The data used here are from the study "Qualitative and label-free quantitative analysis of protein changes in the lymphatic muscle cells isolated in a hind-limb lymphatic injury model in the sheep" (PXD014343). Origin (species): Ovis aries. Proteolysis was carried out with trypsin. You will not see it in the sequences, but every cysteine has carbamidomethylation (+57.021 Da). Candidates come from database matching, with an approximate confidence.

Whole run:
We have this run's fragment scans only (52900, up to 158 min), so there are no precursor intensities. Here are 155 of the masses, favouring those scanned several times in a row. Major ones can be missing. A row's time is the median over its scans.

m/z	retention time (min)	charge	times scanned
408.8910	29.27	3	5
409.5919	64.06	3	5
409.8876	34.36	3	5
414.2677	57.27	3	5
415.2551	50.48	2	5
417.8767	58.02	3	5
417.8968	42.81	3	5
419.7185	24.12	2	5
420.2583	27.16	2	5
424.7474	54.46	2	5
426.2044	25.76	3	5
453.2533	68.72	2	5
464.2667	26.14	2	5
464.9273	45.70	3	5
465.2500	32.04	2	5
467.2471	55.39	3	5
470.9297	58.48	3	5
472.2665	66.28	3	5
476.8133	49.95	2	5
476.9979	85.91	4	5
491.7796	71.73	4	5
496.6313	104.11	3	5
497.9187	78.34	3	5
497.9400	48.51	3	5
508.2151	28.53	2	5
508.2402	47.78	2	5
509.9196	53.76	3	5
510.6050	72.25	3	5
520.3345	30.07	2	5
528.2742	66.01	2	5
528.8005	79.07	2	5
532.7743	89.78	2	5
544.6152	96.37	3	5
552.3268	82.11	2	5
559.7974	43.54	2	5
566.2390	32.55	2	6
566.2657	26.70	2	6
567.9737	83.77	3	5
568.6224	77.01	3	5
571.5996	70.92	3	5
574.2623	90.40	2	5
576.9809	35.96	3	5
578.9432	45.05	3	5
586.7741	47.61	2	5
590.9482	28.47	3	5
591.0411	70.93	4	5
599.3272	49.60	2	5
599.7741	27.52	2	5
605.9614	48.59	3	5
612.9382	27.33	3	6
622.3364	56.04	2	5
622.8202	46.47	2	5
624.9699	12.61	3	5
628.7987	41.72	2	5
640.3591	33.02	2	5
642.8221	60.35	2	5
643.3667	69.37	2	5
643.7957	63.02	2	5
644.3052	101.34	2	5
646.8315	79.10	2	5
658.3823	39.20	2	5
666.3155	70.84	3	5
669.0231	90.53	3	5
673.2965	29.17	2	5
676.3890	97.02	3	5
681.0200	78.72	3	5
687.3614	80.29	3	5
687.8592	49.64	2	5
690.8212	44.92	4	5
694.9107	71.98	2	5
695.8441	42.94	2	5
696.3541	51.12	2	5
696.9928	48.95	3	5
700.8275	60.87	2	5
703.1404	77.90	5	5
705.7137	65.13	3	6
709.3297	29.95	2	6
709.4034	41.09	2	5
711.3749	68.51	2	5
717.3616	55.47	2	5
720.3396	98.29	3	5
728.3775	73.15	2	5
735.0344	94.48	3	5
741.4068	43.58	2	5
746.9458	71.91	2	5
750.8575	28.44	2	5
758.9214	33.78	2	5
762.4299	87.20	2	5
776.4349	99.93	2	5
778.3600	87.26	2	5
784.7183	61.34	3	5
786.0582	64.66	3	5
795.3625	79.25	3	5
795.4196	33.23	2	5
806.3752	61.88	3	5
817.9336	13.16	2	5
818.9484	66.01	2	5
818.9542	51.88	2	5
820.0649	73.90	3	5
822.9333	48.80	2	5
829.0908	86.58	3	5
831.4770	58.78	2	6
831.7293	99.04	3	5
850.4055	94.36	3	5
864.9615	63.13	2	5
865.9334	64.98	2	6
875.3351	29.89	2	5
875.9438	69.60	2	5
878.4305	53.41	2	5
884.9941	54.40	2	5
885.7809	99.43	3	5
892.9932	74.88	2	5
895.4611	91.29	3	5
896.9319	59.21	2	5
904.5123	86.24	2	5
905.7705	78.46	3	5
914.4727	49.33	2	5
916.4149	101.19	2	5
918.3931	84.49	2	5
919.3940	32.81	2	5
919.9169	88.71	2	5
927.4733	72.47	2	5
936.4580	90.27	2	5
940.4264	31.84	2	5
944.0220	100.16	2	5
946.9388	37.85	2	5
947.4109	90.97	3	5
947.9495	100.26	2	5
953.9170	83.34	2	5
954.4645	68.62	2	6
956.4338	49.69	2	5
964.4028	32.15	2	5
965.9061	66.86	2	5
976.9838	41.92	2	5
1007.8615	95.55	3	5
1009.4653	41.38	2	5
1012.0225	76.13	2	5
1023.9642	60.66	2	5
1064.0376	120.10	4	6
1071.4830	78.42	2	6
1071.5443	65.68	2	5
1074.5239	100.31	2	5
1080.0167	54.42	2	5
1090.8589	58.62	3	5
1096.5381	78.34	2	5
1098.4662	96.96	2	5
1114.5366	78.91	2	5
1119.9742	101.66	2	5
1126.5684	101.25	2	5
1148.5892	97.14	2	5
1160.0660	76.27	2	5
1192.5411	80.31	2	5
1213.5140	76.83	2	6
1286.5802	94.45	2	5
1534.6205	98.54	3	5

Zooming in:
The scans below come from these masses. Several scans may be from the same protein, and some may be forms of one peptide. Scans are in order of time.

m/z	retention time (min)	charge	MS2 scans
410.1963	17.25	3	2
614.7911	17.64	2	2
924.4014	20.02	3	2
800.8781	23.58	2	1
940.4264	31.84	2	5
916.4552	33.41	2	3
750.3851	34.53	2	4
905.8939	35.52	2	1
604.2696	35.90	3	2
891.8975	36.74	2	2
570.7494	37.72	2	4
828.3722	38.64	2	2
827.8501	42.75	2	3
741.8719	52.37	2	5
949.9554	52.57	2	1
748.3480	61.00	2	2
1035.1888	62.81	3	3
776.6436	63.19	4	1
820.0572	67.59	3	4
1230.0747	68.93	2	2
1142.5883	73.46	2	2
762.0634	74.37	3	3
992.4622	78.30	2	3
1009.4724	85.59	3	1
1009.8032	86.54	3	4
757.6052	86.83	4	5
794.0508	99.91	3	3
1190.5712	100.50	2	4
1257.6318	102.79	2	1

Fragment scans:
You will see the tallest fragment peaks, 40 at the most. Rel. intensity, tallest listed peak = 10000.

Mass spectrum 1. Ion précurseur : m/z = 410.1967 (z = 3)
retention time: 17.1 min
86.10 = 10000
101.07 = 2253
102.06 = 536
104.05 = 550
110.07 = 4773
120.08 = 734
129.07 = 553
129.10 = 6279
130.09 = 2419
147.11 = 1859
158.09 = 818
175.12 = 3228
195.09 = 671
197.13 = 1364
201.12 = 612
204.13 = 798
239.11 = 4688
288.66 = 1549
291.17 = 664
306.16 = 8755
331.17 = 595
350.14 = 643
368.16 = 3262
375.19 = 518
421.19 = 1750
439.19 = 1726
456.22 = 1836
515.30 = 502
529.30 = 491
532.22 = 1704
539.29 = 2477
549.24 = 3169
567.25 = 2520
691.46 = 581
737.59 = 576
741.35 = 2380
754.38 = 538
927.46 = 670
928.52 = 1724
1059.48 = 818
Plausible peptides:
1) THEAQIQDMR	99%
Fragment assignments: [(175.12, "y1"), (306.16, "y2"), (421.19, "y3"), (549.24, "y4"), (239.11, "b2"), (368.16, "b3"), (439.19, "b4"), (567.25, "b5"), (158.09, "y1-NH3"), (532.22, "y4-NH3"), (86.10, "imm(L/I)"), (101.07, "imm(Q)"), (102.06, "imm(E)"), (104.05, "imm(M)"), (110.07, "imm(H)")]

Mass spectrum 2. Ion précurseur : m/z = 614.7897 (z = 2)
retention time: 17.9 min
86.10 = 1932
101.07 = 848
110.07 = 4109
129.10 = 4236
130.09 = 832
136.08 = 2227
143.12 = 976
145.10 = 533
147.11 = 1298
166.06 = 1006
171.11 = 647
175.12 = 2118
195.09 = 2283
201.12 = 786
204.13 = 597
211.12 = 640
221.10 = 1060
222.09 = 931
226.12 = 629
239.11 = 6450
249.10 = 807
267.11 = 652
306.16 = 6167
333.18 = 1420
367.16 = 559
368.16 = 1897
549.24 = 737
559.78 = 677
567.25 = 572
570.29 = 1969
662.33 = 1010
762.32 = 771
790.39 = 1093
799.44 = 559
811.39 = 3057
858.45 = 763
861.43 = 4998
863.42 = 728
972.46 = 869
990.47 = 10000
Same neutral mass as scan 1, in a different charge state. Recurring here: scan 1's b2, b3, b5, y1, y2 and y4.
Plausible peptides:
1) THEAQIQDMR	99%
Fragment assignments: [(175.12, "y1"), (306.16, "y2"), (549.24, "y4"), (662.33, "y5"), (790.39, "y6"), (861.43, "y7"), (990.47, "y8"), (239.11, "b2"), (368.16, "b3"), (567.25, "b5"), (972.46, "y8-H2O"), (221.10, "b2-H2O"), (211.12, "a2"), (249.10, "internal-HE-H2O"), (267.11, "internal-HE"), (86.10, "imm(L/I)"), (101.07, "imm(Q)"), (110.07, "imm(H)")]

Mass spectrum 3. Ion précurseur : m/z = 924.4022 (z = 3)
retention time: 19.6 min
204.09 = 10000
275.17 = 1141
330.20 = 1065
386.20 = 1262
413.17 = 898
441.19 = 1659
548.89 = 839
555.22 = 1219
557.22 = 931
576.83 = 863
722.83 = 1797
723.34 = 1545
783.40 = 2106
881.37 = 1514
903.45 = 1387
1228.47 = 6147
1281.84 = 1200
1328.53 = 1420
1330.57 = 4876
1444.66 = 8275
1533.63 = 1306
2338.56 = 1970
Plausible peptides:
1) GSSDHAESENVDVPAEDEGKEGAGEQK	60%
Fragment assignments: [(275.17, "y2"), (903.45, "y9"), (1444.66, "y14"), (722.83, "y14 2+"), (555.22, "b6"), (557.22, "b11 2+"), (1228.47, "b12"), (386.20, "y3-H2O"), (1330.57, "y13-NH3"), (413.17, "internal-PAED")]

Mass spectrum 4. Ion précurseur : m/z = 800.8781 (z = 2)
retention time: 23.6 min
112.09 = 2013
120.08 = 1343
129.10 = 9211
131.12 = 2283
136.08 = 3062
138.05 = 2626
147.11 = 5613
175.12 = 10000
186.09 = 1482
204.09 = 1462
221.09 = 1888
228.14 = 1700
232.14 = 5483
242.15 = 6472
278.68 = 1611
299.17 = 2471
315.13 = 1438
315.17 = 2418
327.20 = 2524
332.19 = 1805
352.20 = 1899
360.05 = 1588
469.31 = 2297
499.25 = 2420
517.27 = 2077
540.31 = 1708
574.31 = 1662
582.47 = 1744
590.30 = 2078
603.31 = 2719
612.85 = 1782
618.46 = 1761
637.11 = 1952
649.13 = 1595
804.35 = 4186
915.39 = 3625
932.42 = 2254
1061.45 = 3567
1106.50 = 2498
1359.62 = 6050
Plausible peptides:
1) LQGQLEQGDDAAAER	99%
Fragment assignments: [(175.12, "y1"), (517.27, "y5"), (804.35, "y8"), (932.42, "y9"), (1061.45, "y10"), (1359.62, "y13"), (242.15, "b2"), (299.17, "b3"), (540.31, "b5"), (915.39, "y9-NH3"), (315.13, "internal-EQG"), (499.25, "internal-QLEQ"), (112.09, "imm(R-NH3)")]

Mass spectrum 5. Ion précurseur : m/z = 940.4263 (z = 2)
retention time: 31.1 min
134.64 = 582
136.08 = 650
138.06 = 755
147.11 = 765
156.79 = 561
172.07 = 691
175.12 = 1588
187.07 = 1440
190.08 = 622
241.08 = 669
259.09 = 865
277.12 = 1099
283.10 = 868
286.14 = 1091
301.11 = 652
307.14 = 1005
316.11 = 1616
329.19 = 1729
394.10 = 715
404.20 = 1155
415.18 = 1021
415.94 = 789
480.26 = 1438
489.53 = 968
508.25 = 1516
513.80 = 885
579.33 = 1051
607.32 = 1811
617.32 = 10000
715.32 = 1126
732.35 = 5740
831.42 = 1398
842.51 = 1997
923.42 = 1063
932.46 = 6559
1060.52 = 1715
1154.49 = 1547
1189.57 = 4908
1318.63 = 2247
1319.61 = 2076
Plausible peptides:
1) VGEEFEEQTVDGRPCK	99%
Fragment assignments: [(147.11, "y1"), (307.14, "y2"), (404.20, "y3"), (617.32, "y5"), (732.35, "y6"), (831.42, "y7"), (932.46, "y8"), (1060.52, "y9"), (1189.57, "y10"), (1318.63, "y11"), (286.14, "b3"), (415.18, "b4"), (715.32, "y6-NH3"), (187.07, "internal-GE"), (277.12, "internal-EF"), (316.11, "internal-GEE")]

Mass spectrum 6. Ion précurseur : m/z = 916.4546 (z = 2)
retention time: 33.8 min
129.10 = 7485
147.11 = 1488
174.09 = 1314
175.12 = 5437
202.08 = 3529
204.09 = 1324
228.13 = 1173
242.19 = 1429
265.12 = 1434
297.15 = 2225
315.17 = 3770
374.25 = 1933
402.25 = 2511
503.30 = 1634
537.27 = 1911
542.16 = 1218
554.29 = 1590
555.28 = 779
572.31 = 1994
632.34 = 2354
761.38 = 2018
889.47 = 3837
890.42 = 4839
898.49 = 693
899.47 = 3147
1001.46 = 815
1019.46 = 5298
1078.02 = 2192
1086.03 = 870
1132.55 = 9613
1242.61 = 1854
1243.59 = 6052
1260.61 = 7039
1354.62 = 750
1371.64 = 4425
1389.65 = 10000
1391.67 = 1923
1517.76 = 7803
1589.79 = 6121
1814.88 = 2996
Plausible peptides:
1) NSLKEQLEEEEEAKR	99%
Fragment assignments: [(175.12, "y1"), (374.25, "y3"), (503.30, "y4"), (632.34, "y5"), (761.38, "y6"), (890.42, "y7"), (1019.46, "y8"), (1132.55, "y9"), (1260.61, "y10"), (1389.65, "y11"), (1517.76, "y12"), (202.08, "b2"), (315.17, "b3"), (572.31, "b5"), (1001.46, "y8-H2O"), (1242.61, "y10-H2O"), (1243.59, "y10-NH3"), (1371.64, "y11-H2O"), (297.15, "b3-H2O"), (554.29, "b5-H2O"), (555.28, "b5-NH3"), (174.09, "a2"), (242.19, "internal-LK")]

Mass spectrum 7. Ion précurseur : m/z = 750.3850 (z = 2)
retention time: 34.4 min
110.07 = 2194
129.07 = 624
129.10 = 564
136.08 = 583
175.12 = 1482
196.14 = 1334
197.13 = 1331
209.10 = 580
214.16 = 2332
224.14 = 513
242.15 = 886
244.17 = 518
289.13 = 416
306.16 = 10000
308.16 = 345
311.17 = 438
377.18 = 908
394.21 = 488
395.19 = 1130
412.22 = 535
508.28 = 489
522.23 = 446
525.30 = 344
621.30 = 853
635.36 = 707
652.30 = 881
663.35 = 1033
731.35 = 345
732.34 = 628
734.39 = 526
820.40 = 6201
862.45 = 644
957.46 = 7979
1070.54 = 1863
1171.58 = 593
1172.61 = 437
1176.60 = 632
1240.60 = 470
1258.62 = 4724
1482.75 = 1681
Plausible peptides:
1) QISTLHAQVTDMR	99%
Fragment assignments: [(175.12, "y1"), (306.16, "y2"), (522.23, "y4"), (621.30, "y5"), (820.40, "y7"), (957.46, "y8"), (1070.54, "y9"), (1171.58, "y10"), (1258.62, "y11"), (242.15, "b2"), (289.13, "y2-NH3"), (731.35, "y6-H2O"), (732.34, "y6-NH3"), (1240.60, "y11-H2O"), (224.14, "b2-H2O"), (311.17, "b3-H2O"), (412.22, "b4-H2O"), (525.30, "b5-H2O"), (663.35, "b6-NH3"), (734.39, "b7-NH3"), (862.45, "b8-NH3"), (1176.60, "b11-H2O"), (214.16, "a2"), (209.10, "internal-HA"), (110.07, "imm(H)")]

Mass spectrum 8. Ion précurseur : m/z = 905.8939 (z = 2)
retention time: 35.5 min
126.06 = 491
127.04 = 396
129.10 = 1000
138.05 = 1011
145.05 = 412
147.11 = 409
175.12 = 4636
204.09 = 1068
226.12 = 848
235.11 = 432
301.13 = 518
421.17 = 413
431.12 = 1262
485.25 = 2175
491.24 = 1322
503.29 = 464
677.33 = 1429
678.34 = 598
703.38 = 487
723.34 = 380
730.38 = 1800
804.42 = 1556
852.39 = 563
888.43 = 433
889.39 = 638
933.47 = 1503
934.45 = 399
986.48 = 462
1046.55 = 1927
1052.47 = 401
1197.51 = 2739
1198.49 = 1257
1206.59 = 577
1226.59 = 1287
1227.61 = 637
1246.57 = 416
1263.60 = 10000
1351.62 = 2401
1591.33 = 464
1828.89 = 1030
Plausible peptides:
1) MDDSVGCLETAEEAKR	90%
Fragment assignments: [(175.12, "y1"), (503.29, "y4"), (703.38, "y6"), (804.42, "y7"), (933.47, "y8"), (1046.55, "y9"), (1206.59, "y10"), (1263.60, "y11"), (1246.57, "y11-NH3"), (431.12, "b4-H2O")]

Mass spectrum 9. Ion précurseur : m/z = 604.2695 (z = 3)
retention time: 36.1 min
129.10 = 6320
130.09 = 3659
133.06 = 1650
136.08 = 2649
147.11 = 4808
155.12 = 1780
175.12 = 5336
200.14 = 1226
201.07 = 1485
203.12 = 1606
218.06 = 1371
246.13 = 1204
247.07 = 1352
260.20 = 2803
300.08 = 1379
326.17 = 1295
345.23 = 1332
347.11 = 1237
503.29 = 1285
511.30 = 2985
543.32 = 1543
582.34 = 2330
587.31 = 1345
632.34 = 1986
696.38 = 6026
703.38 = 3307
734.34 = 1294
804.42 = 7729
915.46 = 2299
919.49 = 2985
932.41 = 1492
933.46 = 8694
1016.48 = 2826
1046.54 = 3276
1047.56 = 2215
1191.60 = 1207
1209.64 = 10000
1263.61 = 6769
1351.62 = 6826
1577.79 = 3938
Same neutral mass as scan 8, at another charge. Shared peaks include scan 8's y1, y4, y6, y7, y8, y9 and y11.
Plausible peptides:
1) MDDSVGCLETAEEAKR	99%
Fragment assignments: [(175.12, "y1"), (503.29, "y4"), (632.34, "y5"), (703.38, "y6"), (804.42, "y7"), (933.46, "y8"), (1046.54, "y9"), (1263.61, "y11"), (247.07, "b2"), (915.46, "y8-H2O")]

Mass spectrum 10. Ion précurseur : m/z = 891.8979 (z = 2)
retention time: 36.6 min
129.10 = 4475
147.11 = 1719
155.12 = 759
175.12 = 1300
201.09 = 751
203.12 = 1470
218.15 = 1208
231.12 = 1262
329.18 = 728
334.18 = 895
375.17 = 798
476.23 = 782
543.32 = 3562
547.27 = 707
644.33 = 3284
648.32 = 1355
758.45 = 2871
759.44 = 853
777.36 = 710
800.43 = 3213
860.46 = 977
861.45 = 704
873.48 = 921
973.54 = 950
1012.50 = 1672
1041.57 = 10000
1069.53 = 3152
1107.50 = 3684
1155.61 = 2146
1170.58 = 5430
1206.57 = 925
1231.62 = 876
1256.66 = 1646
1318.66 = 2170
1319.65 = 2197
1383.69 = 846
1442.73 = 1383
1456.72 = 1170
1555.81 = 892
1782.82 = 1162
Plausible peptides:
1) KMDDSVGCLETAEEAK	99%
Fragment assignments: [(147.11, "y1"), (218.15, "y2"), (476.23, "y4"), (547.27, "y5"), (648.32, "y6"), (777.36, "y7"), (1107.50, "y10"), (1206.57, "y11"), (375.17, "b3"), (129.10, "y1-H2O"), (329.18, "y3-H2O")]

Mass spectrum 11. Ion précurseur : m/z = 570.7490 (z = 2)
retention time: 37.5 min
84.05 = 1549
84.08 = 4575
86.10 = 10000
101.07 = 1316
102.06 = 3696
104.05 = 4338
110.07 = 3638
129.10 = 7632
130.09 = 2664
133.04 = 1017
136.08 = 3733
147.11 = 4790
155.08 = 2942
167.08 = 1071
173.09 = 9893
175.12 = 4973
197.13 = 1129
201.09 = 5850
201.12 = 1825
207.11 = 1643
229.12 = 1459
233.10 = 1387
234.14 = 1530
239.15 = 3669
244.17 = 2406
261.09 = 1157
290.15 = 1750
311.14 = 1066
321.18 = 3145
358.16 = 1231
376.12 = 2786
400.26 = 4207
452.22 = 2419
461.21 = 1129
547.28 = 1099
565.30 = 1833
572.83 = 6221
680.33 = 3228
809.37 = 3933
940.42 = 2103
Plausible peptides:
1) AEMEDLMSSK	99%
Fragment assignments: [(147.11, "y1"), (234.14, "y2"), (321.18, "y3"), (452.22, "y4"), (565.30, "y5"), (680.33, "y6"), (809.37, "y7"), (940.42, "y8"), (201.09, "b2"), (129.10, "y1-H2O"), (130.09, "y1-NH3"), (547.28, "y5-H2O"), (173.09, "a2"), (201.12, "internal-DL-CO"), (229.12, "internal-DL"), (233.10, "internal-EM-CO"), (261.09, "internal-EM"), (358.16, "internal-EDL"), (376.12, "internal-MED"), (84.05, "imm(E-H2O)"), (84.08, "imm(K-NH3)"), (86.10, "imm(L/I)"), (102.06, "imm(E)"), (104.05, "imm(M)")]

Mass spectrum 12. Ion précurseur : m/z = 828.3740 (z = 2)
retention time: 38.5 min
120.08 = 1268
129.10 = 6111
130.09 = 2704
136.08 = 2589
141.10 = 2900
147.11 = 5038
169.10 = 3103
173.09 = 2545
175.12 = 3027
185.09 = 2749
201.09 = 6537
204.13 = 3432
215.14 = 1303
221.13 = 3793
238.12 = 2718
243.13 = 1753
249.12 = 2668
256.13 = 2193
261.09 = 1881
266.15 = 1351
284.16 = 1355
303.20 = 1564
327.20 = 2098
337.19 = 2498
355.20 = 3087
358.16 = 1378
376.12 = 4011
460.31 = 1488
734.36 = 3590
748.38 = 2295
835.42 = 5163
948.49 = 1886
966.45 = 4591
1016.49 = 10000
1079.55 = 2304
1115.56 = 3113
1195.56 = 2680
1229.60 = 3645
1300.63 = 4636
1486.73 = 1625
Plausible peptides:
1) AEMEDLMSSKDDVGK picked at isotope +1	99%
Fragment assignments: [(147.11, "y1"), (204.13, "y2"), (303.20, "y3"), (748.38, "y7"), (835.42, "y8"), (966.45, "y9"), (1079.55, "y10"), (201.09, "b2"), (129.10, "y1-H2O"), (130.09, "y1-NH3"), (173.09, "a2"), (358.16, "internal-EDL"), (376.12, "internal-MED")]

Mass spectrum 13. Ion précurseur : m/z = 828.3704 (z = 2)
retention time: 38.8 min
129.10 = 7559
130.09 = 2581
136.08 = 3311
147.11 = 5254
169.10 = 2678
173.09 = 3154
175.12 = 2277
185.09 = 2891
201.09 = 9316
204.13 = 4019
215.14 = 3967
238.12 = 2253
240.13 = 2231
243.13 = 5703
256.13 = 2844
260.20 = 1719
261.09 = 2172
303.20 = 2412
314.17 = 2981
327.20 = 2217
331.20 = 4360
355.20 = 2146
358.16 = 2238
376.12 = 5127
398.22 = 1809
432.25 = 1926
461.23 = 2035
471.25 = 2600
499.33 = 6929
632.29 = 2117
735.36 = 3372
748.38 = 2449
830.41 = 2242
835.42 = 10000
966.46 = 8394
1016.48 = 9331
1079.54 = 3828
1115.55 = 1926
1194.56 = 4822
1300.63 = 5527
Plausible peptides:
1) AEMEDLMSSKDDVGK picked at isotope +1	99%
Fragment assignments: [(147.11, "y1"), (204.13, "y2"), (303.20, "y3"), (748.38, "y7"), (835.42, "y8"), (966.46, "y9"), (1079.54, "y10"), (1194.56, "y11"), (201.09, "b2"), (129.10, "y1-H2O"), (130.09, "y1-NH3"), (173.09, "a2"), (358.16, "internal-EDL"), (376.12, "internal-MED")]

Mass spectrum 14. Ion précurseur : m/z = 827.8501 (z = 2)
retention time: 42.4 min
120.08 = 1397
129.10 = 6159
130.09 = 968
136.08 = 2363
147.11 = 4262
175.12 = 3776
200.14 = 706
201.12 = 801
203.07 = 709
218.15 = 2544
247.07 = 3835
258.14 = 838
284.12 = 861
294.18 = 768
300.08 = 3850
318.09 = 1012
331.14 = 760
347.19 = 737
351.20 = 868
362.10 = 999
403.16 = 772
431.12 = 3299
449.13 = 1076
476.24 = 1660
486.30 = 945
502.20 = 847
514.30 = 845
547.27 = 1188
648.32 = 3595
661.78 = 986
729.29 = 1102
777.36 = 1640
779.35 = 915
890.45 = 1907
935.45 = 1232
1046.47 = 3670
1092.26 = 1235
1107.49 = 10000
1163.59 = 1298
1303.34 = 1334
Compared with scan 10, this peptide measures about 128.10 Da lighter. Recurring here: that scan's y1, y2, y4, y5, y6, y7 and y10. Moved by the same mass: scan 10's b3 to 247.07 (b2 here).
Plausible peptides:
1) MDDSVGCLETAEEAK	99%
Fragment assignments: [(147.11, "y1"), (218.15, "y2"), (347.19, "y3"), (476.24, "y4"), (547.27, "y5"), (648.32, "y6"), (777.36, "y7"), (890.45, "y8"), (1107.49, "y10"), (247.07, "b2"), (362.10, "b3"), (449.13, "b4"), (129.10, "y1-H2O"), (130.09, "y1-NH3"), (200.14, "y2-H2O"), (201.12, "y2-NH3"), (431.12, "b4-H2O"), (203.07, "internal-DS"), (300.08, "internal-DDS-H2O"), (318.09, "internal-DDS"), (331.14, "internal-GCL"), (403.16, "internal-CLE")]

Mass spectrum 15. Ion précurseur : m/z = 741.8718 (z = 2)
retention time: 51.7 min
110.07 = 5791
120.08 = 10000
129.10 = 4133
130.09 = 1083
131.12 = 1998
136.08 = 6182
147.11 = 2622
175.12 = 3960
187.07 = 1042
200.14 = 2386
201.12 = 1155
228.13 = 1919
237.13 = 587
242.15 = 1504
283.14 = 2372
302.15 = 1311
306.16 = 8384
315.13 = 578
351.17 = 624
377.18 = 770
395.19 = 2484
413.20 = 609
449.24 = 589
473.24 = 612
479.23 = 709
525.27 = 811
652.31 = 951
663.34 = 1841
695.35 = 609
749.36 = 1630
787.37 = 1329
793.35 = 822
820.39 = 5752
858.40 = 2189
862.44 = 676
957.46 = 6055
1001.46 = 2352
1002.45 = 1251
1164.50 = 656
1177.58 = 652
Relative to scan 7, this peptide measures about 17.03 Da lighter. Shared peaks include that scan's y1, y2, y7 and y8.
Plausible peptides:
1) (pyro)-QISTLHAQVTDMR	99%
Fragment assignments: [(175.12, "y1"), (306.16, "y2"), (749.36, "y6"), (820.39, "y7"), (957.46, "y8"), (479.23, "y8 2+"), (413.20, "b4"), (663.34, "b6"), (862.44, "b8"), (1177.58, "b11"), (395.19, "b4-H2O"), (200.14, "internal-QV-CO"), (201.12, "internal-IS"), (228.13, "internal-QV"), (110.07, "imm(H)")]

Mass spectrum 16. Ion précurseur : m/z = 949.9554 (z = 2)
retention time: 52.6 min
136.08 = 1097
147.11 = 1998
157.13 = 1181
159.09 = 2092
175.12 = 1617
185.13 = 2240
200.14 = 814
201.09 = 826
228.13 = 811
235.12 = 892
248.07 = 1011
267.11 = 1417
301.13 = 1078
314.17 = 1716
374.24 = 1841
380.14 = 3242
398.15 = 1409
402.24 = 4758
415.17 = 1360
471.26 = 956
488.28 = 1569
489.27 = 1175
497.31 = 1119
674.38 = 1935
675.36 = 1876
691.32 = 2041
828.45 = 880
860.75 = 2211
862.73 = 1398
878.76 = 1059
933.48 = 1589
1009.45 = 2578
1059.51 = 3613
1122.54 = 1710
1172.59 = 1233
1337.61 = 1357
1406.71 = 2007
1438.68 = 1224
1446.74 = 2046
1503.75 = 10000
Plausible peptides:
1) IAEFTTNLMEEEEKSK	90%
Fragment assignments: [(147.11, "y1"), (1009.45, "y8"), (1122.54, "y9"), (1438.68, "y12"), (185.13, "b2"), (314.17, "b3"), (157.13, "a2")]
Looks chimeric with: HEMPPHIYAISESAYR, 2+, precursor 950.95. Ions: y1 175.12, b2 267.11, b3 398.15, y9 1059.51, y10 1172.59, y12 1406.71, y13 1503.75

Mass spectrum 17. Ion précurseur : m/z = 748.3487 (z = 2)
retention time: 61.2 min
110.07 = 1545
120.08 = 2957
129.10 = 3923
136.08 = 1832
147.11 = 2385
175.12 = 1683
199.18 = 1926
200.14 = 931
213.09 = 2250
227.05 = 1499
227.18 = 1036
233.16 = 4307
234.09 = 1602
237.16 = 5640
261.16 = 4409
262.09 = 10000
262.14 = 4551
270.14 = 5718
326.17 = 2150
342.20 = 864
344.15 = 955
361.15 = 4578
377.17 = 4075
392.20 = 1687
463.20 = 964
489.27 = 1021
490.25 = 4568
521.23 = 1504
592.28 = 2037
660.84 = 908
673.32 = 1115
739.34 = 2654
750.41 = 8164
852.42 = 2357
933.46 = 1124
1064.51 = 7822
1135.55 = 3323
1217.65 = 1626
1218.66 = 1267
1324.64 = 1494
Plausible peptides:
1) TCVAPDIFAENMK	99%
Fragment assignments: [(147.11, "y1"), (392.20, "y3"), (521.23, "y4"), (592.28, "y5"), (739.34, "y6"), (852.42, "y7"), (1064.51, "y9"), (1135.55, "y10"), (262.09, "b2"), (361.15, "b3"), (129.10, "y1-H2O"), (234.09, "a2"), (326.17, "internal-PDI"), (673.32, "internal-PDIFAE"), (120.08, "imm(F)")]

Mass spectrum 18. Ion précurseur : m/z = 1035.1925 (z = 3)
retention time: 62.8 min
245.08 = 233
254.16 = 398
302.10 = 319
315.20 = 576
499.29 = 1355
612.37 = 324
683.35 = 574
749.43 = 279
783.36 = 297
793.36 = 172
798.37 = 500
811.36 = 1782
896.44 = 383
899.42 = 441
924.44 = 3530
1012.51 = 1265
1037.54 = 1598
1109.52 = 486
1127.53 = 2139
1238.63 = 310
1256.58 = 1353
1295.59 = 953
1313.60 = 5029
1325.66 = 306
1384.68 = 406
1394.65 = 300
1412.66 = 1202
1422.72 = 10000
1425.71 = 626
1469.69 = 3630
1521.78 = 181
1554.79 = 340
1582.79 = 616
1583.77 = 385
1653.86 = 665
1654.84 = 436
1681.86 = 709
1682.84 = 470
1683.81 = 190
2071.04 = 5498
Plausible peptides:
1) RPSLNDDTLDEGVGLVPSSTTAEHIPSPAK	99%
Fragment assignments: [(315.20, "y3"), (499.29, "y5"), (612.37, "y6"), (749.43, "y7"), (1238.63, "y12"), (1325.66, "y13"), (1422.72, "y14"), (1521.78, "y15"), (1425.71, "y28 2+"), (254.16, "b2"), (683.35, "b6"), (798.37, "b7"), (899.42, "b8"), (1012.51, "b9"), (1127.53, "b10"), (1256.58, "b11"), (1313.60, "b12"), (1412.66, "b13"), (1469.69, "b14"), (1582.79, "b15"), (1109.52, "b10-H2O"), (1295.59, "b12-H2O"), (1394.65, "b13-H2O"), (245.08, "internal-DE"), (302.10, "internal-DEG")]

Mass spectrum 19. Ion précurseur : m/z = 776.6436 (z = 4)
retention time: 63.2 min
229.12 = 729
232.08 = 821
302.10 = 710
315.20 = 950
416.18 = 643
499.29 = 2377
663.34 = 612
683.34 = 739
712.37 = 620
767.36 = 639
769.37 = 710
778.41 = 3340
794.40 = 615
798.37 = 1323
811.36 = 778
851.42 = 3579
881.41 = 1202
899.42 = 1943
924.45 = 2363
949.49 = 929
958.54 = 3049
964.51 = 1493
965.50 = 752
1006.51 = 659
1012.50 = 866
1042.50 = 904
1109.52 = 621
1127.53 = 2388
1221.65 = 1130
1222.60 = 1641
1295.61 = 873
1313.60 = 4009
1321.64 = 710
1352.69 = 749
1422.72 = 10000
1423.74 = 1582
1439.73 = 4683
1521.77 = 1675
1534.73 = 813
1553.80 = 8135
The same neutral mass as scan 18, at another charge and at about the same time. Recurring here: scan 18's b7, b8, b9, b10, b12, y3, y5 and y14.
Plausible peptides:
1) RPSLNDDTLDEGVGLVPSSTTAEHIPSPAK	90%
Fragment assignments: [(315.20, "y3"), (499.29, "y5"), (663.34, "y13 2+"), (1422.72, "y14"), (683.34, "b6"), (798.37, "b7"), (899.42, "b8"), (1012.50, "b9"), (1127.53, "b10"), (1313.60, "b12"), (881.41, "b8-H2O"), (1109.52, "b10-H2O"), (924.45, "b18-H2O 2+"), (229.12, "internal-LD"), (302.10, "internal-DEG")]

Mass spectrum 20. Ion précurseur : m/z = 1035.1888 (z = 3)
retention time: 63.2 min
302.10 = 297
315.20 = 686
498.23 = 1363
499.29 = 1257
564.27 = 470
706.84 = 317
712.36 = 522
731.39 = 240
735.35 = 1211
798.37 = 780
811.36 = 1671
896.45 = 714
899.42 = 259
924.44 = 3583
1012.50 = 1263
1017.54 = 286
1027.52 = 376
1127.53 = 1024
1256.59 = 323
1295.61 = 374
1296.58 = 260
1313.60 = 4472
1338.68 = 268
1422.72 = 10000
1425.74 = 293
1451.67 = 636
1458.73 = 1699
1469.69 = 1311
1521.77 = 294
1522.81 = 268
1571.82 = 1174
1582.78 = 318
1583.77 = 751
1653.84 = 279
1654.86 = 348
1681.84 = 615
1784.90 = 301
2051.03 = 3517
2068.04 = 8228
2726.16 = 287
Same neutral mass as scan 19, in a different charge state and at about the same time. The peaks in common include that scan's b7, b8, b9, b10, b12, y3, y5 and y14.
Plausible peptides:
1) RPSLNDDTLDEGVGLVPSSTTAEHIPSPAK	90%
Fragment assignments: [(315.20, "y3"), (499.29, "y5"), (1422.72, "y14"), (1521.77, "y15"), (798.37, "b7"), (899.42, "b8"), (1012.50, "b9"), (1127.53, "b10"), (564.27, "b10 2+"), (1256.59, "b11"), (1313.60, "b12"), (706.84, "b13 2+"), (1469.69, "b14"), (735.35, "b14 2+"), (1582.78, "b15"), (1681.84, "b16"), (1027.52, "b20 2+"), (1295.61, "b12-H2O"), (1296.58, "b12-NH3"), (1451.67, "b14-H2O"), (1653.84, "a16"), (302.10, "internal-DEG"), (1654.86, "a16 iso1")]

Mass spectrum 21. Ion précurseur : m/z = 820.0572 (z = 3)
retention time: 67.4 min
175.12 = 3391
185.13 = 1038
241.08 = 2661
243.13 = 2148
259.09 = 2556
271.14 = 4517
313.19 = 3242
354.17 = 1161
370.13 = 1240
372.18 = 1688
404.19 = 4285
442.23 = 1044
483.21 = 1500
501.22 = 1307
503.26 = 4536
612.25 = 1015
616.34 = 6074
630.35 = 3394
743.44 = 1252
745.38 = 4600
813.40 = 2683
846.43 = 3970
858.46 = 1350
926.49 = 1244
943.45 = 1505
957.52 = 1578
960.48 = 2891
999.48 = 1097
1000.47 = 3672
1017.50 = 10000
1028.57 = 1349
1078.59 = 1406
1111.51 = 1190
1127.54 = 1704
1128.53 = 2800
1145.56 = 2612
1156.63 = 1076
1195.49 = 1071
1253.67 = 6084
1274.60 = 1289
Plausible peptides:
1) IAQLEEELEEEQGNTELVNDR	99%
Fragment assignments: [(175.12, "y1"), (404.19, "y3"), (503.26, "y4"), (616.34, "y5"), (745.38, "y6"), (846.43, "y7"), (960.48, "y8"), (1017.50, "y9"), (1145.56, "y10"), (1274.60, "y11"), (185.13, "b2"), (313.19, "b3"), (813.40, "b7"), (926.49, "b8"), (943.45, "y8-NH3"), (999.48, "y9-H2O"), (1000.47, "y9-NH3"), (1127.54, "y10-H2O"), (1128.53, "y10-NH3"), (241.08, "internal-EE-H2O"), (243.13, "internal-LE"), (259.09, "internal-EE"), (354.17, "internal-LEE-H2O"), (372.18, "internal-LEE"), (442.23, "internal-AQLE"), (501.22, "internal-LEEE")]

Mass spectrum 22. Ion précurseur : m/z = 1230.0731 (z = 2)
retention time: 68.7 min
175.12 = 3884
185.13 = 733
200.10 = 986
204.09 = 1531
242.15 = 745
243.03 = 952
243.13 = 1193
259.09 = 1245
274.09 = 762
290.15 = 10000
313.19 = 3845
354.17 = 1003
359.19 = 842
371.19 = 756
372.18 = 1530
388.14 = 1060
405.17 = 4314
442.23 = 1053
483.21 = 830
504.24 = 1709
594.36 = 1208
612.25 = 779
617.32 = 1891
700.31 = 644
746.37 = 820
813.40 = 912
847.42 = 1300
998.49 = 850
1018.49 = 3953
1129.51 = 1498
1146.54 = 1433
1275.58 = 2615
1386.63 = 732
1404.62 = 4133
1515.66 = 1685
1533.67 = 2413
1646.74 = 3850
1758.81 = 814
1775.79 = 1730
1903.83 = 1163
Against scan 21, the neutral mass is about 0.98 Da heavier. The peaks in common include scan 21's b2, b3, b7 and y1. Shifted by that mass: that scan's y3 to 405.17, y4 to 504.24, y5 to 617.32, y6 to 746.37, y7 to 847.42.
Plausible peptides:
1) IAQLEEELEEEQGNTELVN(deam)DR	99%
Fragment assignments: [(175.12, "y1"), (290.15, "y2"), (405.17, "y3"), (504.24, "y4"), (617.32, "y5"), (746.37, "y6"), (847.42, "y7"), (1018.49, "y9"), (1146.54, "y10"), (1275.58, "y11"), (1404.62, "y12"), (1533.67, "y13"), (1646.74, "y14"), (1775.79, "y15"), (185.13, "b2"), (313.19, "b3"), (813.40, "b7"), (1129.51, "y10-NH3"), (1386.63, "y12-H2O"), (1515.66, "y13-H2O"), (200.10, "internal-AQ"), (242.15, "internal-QL"), (243.13, "internal-LE"), (259.09, "internal-EE"), (354.17, "internal-LEE-H2O"), (371.19, "internal-QLE"), (372.18, "internal-LEE"), (388.14, "internal-EEE"), (442.23, "internal-AQLE")]

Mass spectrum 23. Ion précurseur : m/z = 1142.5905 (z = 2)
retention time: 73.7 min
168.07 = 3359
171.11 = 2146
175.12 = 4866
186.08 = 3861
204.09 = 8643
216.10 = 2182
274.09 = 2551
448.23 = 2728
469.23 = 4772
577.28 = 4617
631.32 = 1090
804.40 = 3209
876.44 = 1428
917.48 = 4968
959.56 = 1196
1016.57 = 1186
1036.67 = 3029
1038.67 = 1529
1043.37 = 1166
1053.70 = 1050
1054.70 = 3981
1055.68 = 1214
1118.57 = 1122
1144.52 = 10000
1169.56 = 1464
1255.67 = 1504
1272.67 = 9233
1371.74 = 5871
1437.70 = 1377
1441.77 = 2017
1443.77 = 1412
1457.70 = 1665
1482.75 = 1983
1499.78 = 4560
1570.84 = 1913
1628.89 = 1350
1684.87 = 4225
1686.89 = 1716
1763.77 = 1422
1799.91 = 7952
Plausible peptides:
1) VASQVDGGAQVQQVLNIECLR	99%
Fragment assignments: [(175.12, "y1"), (448.23, "y3"), (577.28, "y4"), (804.40, "y6"), (917.48, "y7"), (1016.57, "y8"), (1272.67, "y10"), (1371.74, "y11"), (1499.78, "y12"), (1570.84, "y13"), (1684.87, "y15"), (1799.91, "y16"), (171.11, "b2"), (216.10, "internal-SQ")]

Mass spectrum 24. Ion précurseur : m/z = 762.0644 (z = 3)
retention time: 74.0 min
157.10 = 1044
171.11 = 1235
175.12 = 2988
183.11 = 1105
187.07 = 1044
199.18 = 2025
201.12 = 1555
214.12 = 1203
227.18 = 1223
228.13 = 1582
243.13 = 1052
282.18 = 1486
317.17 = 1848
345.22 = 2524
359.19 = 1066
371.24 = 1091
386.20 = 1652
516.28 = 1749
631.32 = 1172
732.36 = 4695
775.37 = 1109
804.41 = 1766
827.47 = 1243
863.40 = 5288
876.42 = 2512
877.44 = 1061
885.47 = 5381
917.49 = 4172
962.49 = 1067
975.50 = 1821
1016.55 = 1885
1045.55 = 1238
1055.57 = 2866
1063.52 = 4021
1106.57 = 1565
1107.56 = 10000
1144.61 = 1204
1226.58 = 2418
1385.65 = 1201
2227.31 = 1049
Same neutral mass as scan 23, at another charge and at about the same time. The peaks in common include scan 23's b2, y1, y7 and y8.
Plausible peptides:
1) VASQVDGGAQVQQVLNIECLR	90%
Fragment assignments: [(175.12, "y1"), (917.49, "y7"), (1016.55, "y8"), (1144.61, "y9"), (171.11, "b2"), (386.20, "b4")]

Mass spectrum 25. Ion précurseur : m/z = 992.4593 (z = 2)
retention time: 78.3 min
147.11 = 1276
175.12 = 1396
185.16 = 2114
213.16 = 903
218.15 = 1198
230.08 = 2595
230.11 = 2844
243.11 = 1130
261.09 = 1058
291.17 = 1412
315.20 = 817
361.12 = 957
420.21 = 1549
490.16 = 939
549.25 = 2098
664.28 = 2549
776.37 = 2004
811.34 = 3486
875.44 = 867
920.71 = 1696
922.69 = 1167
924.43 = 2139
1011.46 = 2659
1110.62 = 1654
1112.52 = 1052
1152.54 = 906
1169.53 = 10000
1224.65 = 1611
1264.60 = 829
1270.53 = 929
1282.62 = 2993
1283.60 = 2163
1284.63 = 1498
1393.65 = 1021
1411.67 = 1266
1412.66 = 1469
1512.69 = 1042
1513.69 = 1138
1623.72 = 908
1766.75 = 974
Plausible peptides:
1) TQLEELEDELQATEDAK with a sodium ion in place of a proton (+21.982 Da); the site is not settled	40%
Fragment assignments: [(147.11, "y1"), (218.15, "y2"), (875.44, "y8"), (1270.53, "y11"), (230.11, "b2"), (1766.75, "b15"), (315.20, "a3")]

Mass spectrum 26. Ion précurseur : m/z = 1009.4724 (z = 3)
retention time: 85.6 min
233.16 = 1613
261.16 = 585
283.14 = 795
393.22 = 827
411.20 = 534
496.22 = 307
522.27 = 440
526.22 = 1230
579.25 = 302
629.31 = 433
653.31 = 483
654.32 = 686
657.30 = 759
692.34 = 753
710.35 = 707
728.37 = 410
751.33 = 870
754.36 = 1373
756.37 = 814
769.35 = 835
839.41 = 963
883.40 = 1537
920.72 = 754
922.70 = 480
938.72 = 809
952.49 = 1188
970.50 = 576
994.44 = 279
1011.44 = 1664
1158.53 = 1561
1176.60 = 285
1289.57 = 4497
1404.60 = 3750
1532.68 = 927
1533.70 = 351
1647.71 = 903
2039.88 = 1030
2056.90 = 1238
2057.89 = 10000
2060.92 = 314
Plausible peptides:
1) FLSNGHVTIPGQQDKDMFQETMEAFR	99%
Fragment assignments: [(393.22, "y3"), (522.27, "y4"), (653.31, "y5"), (754.36, "y6"), (883.40, "y7"), (1158.53, "y9"), (1289.57, "y10"), (1404.60, "y11"), (1532.68, "y12"), (1647.71, "y13"), (2057.89, "y17"), (261.16, "b2"), (994.44, "y8-NH3"), (2039.88, "y17-H2O"), (839.41, "b8-NH3"), (952.49, "b9-NH3"), (233.16, "a2"), (283.14, "internal-PGQ"), (411.20, "internal-PGQQ"), (526.22, "internal-PGQQD"), (654.32, "internal-PGQQDK")]

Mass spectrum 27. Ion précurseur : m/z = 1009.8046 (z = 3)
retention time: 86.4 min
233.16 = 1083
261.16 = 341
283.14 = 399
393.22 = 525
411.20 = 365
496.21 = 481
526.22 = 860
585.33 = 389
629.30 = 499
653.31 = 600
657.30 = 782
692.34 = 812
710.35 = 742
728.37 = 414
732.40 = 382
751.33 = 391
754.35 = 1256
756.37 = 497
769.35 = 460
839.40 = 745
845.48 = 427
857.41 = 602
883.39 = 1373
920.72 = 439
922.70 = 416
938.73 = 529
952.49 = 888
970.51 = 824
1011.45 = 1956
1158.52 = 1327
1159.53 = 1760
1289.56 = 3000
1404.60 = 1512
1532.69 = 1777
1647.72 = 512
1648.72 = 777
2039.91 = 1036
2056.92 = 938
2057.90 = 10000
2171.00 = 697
Against scan 26, this peptide measures about 1.00 Da heavier. Recurring here: that scan's y6, y7, y9, y10, y11, y12, y13 and y17.
Plausible peptides:
1) FLSN(deam)GHVTIPGQQDKDMFQETMEAFR	95%
Fragment assignments: [(393.22, "y3"), (653.31, "y5"), (754.35, "y6"), (883.39, "y7"), (1011.45, "y8"), (1158.52, "y9"), (1289.56, "y10"), (1404.60, "y11"), (1532.69, "y12"), (1647.72, "y13"), (2057.90, "y17"), (2171.00, "y18"), (261.16, "b2"), (657.30, "b6"), (756.37, "b7"), (857.41, "b8"), (970.51, "b9"), (2039.91, "y17-H2O"), (839.40, "b8-H2O"), (952.49, "b9-H2O"), (233.16, "a2"), (629.30, "a6"), (728.37, "a7"), (283.14, "internal-PGQ"), (411.20, "internal-PGQQ"), (526.22, "internal-PGQQD"), (1159.53, "y9 iso1"), (1648.72, "y13 iso1")]

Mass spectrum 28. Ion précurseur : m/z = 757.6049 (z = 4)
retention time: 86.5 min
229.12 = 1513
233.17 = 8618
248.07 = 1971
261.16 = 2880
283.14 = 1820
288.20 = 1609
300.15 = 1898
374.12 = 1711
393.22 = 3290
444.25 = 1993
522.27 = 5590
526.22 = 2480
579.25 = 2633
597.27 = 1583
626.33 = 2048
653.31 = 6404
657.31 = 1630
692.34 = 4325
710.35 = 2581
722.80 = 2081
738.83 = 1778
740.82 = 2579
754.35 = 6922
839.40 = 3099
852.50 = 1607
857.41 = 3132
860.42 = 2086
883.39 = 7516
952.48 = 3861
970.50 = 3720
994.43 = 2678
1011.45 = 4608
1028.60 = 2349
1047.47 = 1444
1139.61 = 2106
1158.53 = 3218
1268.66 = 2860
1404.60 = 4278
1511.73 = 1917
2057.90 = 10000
Same neutral mass as scan 27, at another charge and at about the same time. Shared peaks include that scan's y3, y5, y6, y7, y8, y9, y11 and y17.
Plausible peptides:
1) FLSN(deam)GHVTIPGQQDKDMFQETMEAFR	85%
Fragment assignments: [(393.22, "y3"), (522.27, "y4"), (653.31, "y5"), (754.35, "y6"), (883.39, "y7"), (1011.45, "y8"), (1158.53, "y9"), (1404.60, "y11"), (2057.90, "y17"), (261.16, "b2"), (657.31, "b6"), (857.41, "b8"), (970.50, "b9"), (994.43, "y8-NH3"), (839.40, "b8-H2O"), (952.48, "b9-H2O"), (233.17, "a2"), (283.14, "internal-PGQ"), (526.22, "internal-PGQQD")]

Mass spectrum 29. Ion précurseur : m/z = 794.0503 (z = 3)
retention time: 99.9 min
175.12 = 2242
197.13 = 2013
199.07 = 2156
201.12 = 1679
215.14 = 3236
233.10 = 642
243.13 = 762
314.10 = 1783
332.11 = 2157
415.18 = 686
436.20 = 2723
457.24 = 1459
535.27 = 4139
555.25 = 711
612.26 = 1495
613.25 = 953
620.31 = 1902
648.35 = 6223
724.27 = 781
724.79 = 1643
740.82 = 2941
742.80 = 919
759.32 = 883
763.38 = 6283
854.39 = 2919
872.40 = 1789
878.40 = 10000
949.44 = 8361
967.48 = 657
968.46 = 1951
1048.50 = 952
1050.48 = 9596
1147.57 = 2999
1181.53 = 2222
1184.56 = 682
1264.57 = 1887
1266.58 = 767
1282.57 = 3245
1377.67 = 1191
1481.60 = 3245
Plausible peptides:
1) ELTNDGELILTMTADDIVCTR	99%
Fragment assignments: [(175.12, "y1"), (436.20, "y3"), (535.27, "y4"), (648.35, "y5"), (763.38, "y6"), (878.40, "y7"), (949.44, "y8"), (1050.48, "y9"), (1181.53, "y10"), (1282.57, "y11"), (243.13, "b2"), (759.32, "b7"), (872.40, "b8"), (1264.57, "y11-H2O"), (1377.67, "y12-H2O"), (555.25, "b5-H2O"), (612.26, "b6-H2O"), (613.25, "b6-NH3"), (854.39, "b8-H2O"), (967.48, "b9-H2O"), (968.46, "b9-NH3"), (215.14, "a2"), (233.10, "internal-TM"), (415.18, "internal-DGEL")]

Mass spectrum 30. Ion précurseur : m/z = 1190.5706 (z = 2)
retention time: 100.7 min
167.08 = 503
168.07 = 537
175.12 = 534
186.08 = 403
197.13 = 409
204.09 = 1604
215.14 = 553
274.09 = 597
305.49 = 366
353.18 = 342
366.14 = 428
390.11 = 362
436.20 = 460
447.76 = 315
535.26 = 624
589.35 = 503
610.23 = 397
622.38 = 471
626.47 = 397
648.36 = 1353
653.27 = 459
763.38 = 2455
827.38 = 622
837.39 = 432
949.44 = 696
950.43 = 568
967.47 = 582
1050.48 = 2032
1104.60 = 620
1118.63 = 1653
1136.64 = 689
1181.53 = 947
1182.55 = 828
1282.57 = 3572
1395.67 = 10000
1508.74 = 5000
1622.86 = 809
The same neutral mass as scan 29, in a different charge state. Shared peaks include scan 29's y3, y4, y5, y6, y8, y9, y10 and y11.
Plausible peptides:
1) ELTNDGELILTMTADDIVCTR	99%
Fragment assignments: [(175.12, "y1"), (436.20, "y3"), (535.26, "y4"), (648.36, "y5"), (763.38, "y6"), (949.44, "y8"), (1050.48, "y9"), (1181.53, "y10"), (1282.57, "y11"), (1395.67, "y12"), (1508.74, "y13"), (967.47, "b9-H2O"), (215.14, "a2")]

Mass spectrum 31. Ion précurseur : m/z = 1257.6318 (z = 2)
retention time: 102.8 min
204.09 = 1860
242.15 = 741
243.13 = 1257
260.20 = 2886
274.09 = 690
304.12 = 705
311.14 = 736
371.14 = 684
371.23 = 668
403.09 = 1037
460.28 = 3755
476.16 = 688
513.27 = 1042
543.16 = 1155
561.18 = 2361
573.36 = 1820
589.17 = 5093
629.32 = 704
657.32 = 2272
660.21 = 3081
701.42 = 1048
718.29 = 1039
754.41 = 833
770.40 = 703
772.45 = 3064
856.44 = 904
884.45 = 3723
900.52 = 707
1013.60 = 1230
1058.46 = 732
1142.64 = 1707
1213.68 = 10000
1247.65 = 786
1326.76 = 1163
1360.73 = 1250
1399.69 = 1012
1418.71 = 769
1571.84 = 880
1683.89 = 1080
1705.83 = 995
Plausible peptides:
1) LEGDSTDLNDQIAELQAQIAELK	99%
Fragment assignments: [(260.20, "y2"), (460.28, "y4"), (573.36, "y5"), (701.42, "y6"), (772.45, "y7"), (1013.60, "y9"), (1142.64, "y10"), (1213.68, "y11"), (1326.76, "y12"), (1683.89, "y15"), (243.13, "b2"), (718.29, "b7"), (371.23, "y3-H2O"), (242.15, "internal-QI"), (304.12, "internal-DST")]

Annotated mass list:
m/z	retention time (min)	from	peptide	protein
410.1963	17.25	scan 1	THEAQIQDMR	MYH9
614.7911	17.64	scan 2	THEAQIQDMR	MYH9
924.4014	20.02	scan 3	GSSDHAESENVDVPAEDEGKEGAGEQK (uncertain)	ILF3, if the peptide is right
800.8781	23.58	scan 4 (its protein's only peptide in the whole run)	LQGQLEQGDDAAAER	ABCF1 (rests on one peptide)
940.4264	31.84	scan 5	VGEEFEEQTVDGRPCK	Nestin (A0A836APV3)
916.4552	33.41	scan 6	NSLKEQLEEEEEAKR	MYH9
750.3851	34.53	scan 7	QISTLHAQVTDMR	MYH9
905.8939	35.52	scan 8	MDDSVGCLETAEEAKR	MYH9
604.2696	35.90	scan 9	MDDSVGCLETAEEAKR	MYH9
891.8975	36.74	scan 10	KMDDSVGCLETAEEAK	MYH9
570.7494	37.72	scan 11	AEMEDLMSSK	MYH9
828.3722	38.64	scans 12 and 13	AEMEDLMSSKDDVGK picked at isotope +1	MYH9
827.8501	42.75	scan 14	MDDSVGCLETAEEAK	MYH9
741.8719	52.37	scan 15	(pyro)-QISTLHAQVTDMR	MYH9
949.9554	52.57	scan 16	IAEFTTNLMEEEEKSK	MYH9
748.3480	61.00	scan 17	TCVAPDIFAENMK	Hydroxymethylglutaryl-CoA synthase, cytoplasmic (A0A836CU96)
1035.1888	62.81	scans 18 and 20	RPSLNDDTLDEGVGLVPSSTTAEHIPSPAK	Hydroxymethylglutaryl-CoA synthase, cytoplasmic (A0A836CU96)
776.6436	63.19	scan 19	RPSLNDDTLDEGVGLVPSSTTAEHIPSPAK	Hydroxymethylglutaryl-CoA synthase, cytoplasmic (A0A836CU96)
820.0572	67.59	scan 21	IAQLEEELEEEQGNTELVNDR	MYH9
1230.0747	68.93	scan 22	IAQLEEELEEEQGNTELVN(deam)DR	MYH9
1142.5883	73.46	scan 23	VASQVDGGAQVQQVLNIECLR	AP2A1
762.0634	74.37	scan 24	VASQVDGGAQVQQVLNIECLR	AP2A1
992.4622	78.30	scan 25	TQLEELEDELQATEDAK plus a sodium ion in place of a proton (+21.982 Da), site not determined (only a guess)	MYH9, if the peptide is right
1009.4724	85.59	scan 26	FLSNGHVTIPGQQDKDMFQETMEAFR	MYH9
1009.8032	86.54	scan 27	FLSN(deam)GHVTIPGQQDKDMFQETMEAFR	MYH9
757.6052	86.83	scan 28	FLSN(deam)GHVTIPGQQDKDMFQETMEAFR	MYH9
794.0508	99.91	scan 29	ELTNDGELILTMTADDIVCTR	Nestin (A0A836APV3)
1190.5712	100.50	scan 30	ELTNDGELILTMTADDIVCTR	Nestin (A0A836APV3)
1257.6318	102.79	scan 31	LEGDSTDLNDQIAELQAQIAELK	MYH9

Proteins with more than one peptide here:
- Scans 1, 2, 6, 7, 8, 9, 10, 11, 12, 13, 14, 15, 16, 21, 22, 26, 27, 28 and 31: 12 peptides of Myosin heavy chain 9 (MYH9, A0AC11EAG0). These scans cover residues 302-327, 1022-1037, 1074-1096, 1203-1212, 1360-1374, 1379-1391, 1393-1409, 1525-1539 and 1752-1772 of its 1986 residues. Scan 25 may belong here too.
- Scans 5, 29 and 30: 2 peptides of Nestin (JEQ12_000994, A0A836APV3). These scans cover residues 68-83 and 113-133 of its 2131 residues.
- Scans 17, 18, 19 and 20: 2 peptides of Hydroxymethylglutaryl-CoA synthase, cytoplasmic (JEQ12_006880, A0A836CU96). These scans cover residues 1449-1461 and 1502-1531 of its 1553 residues.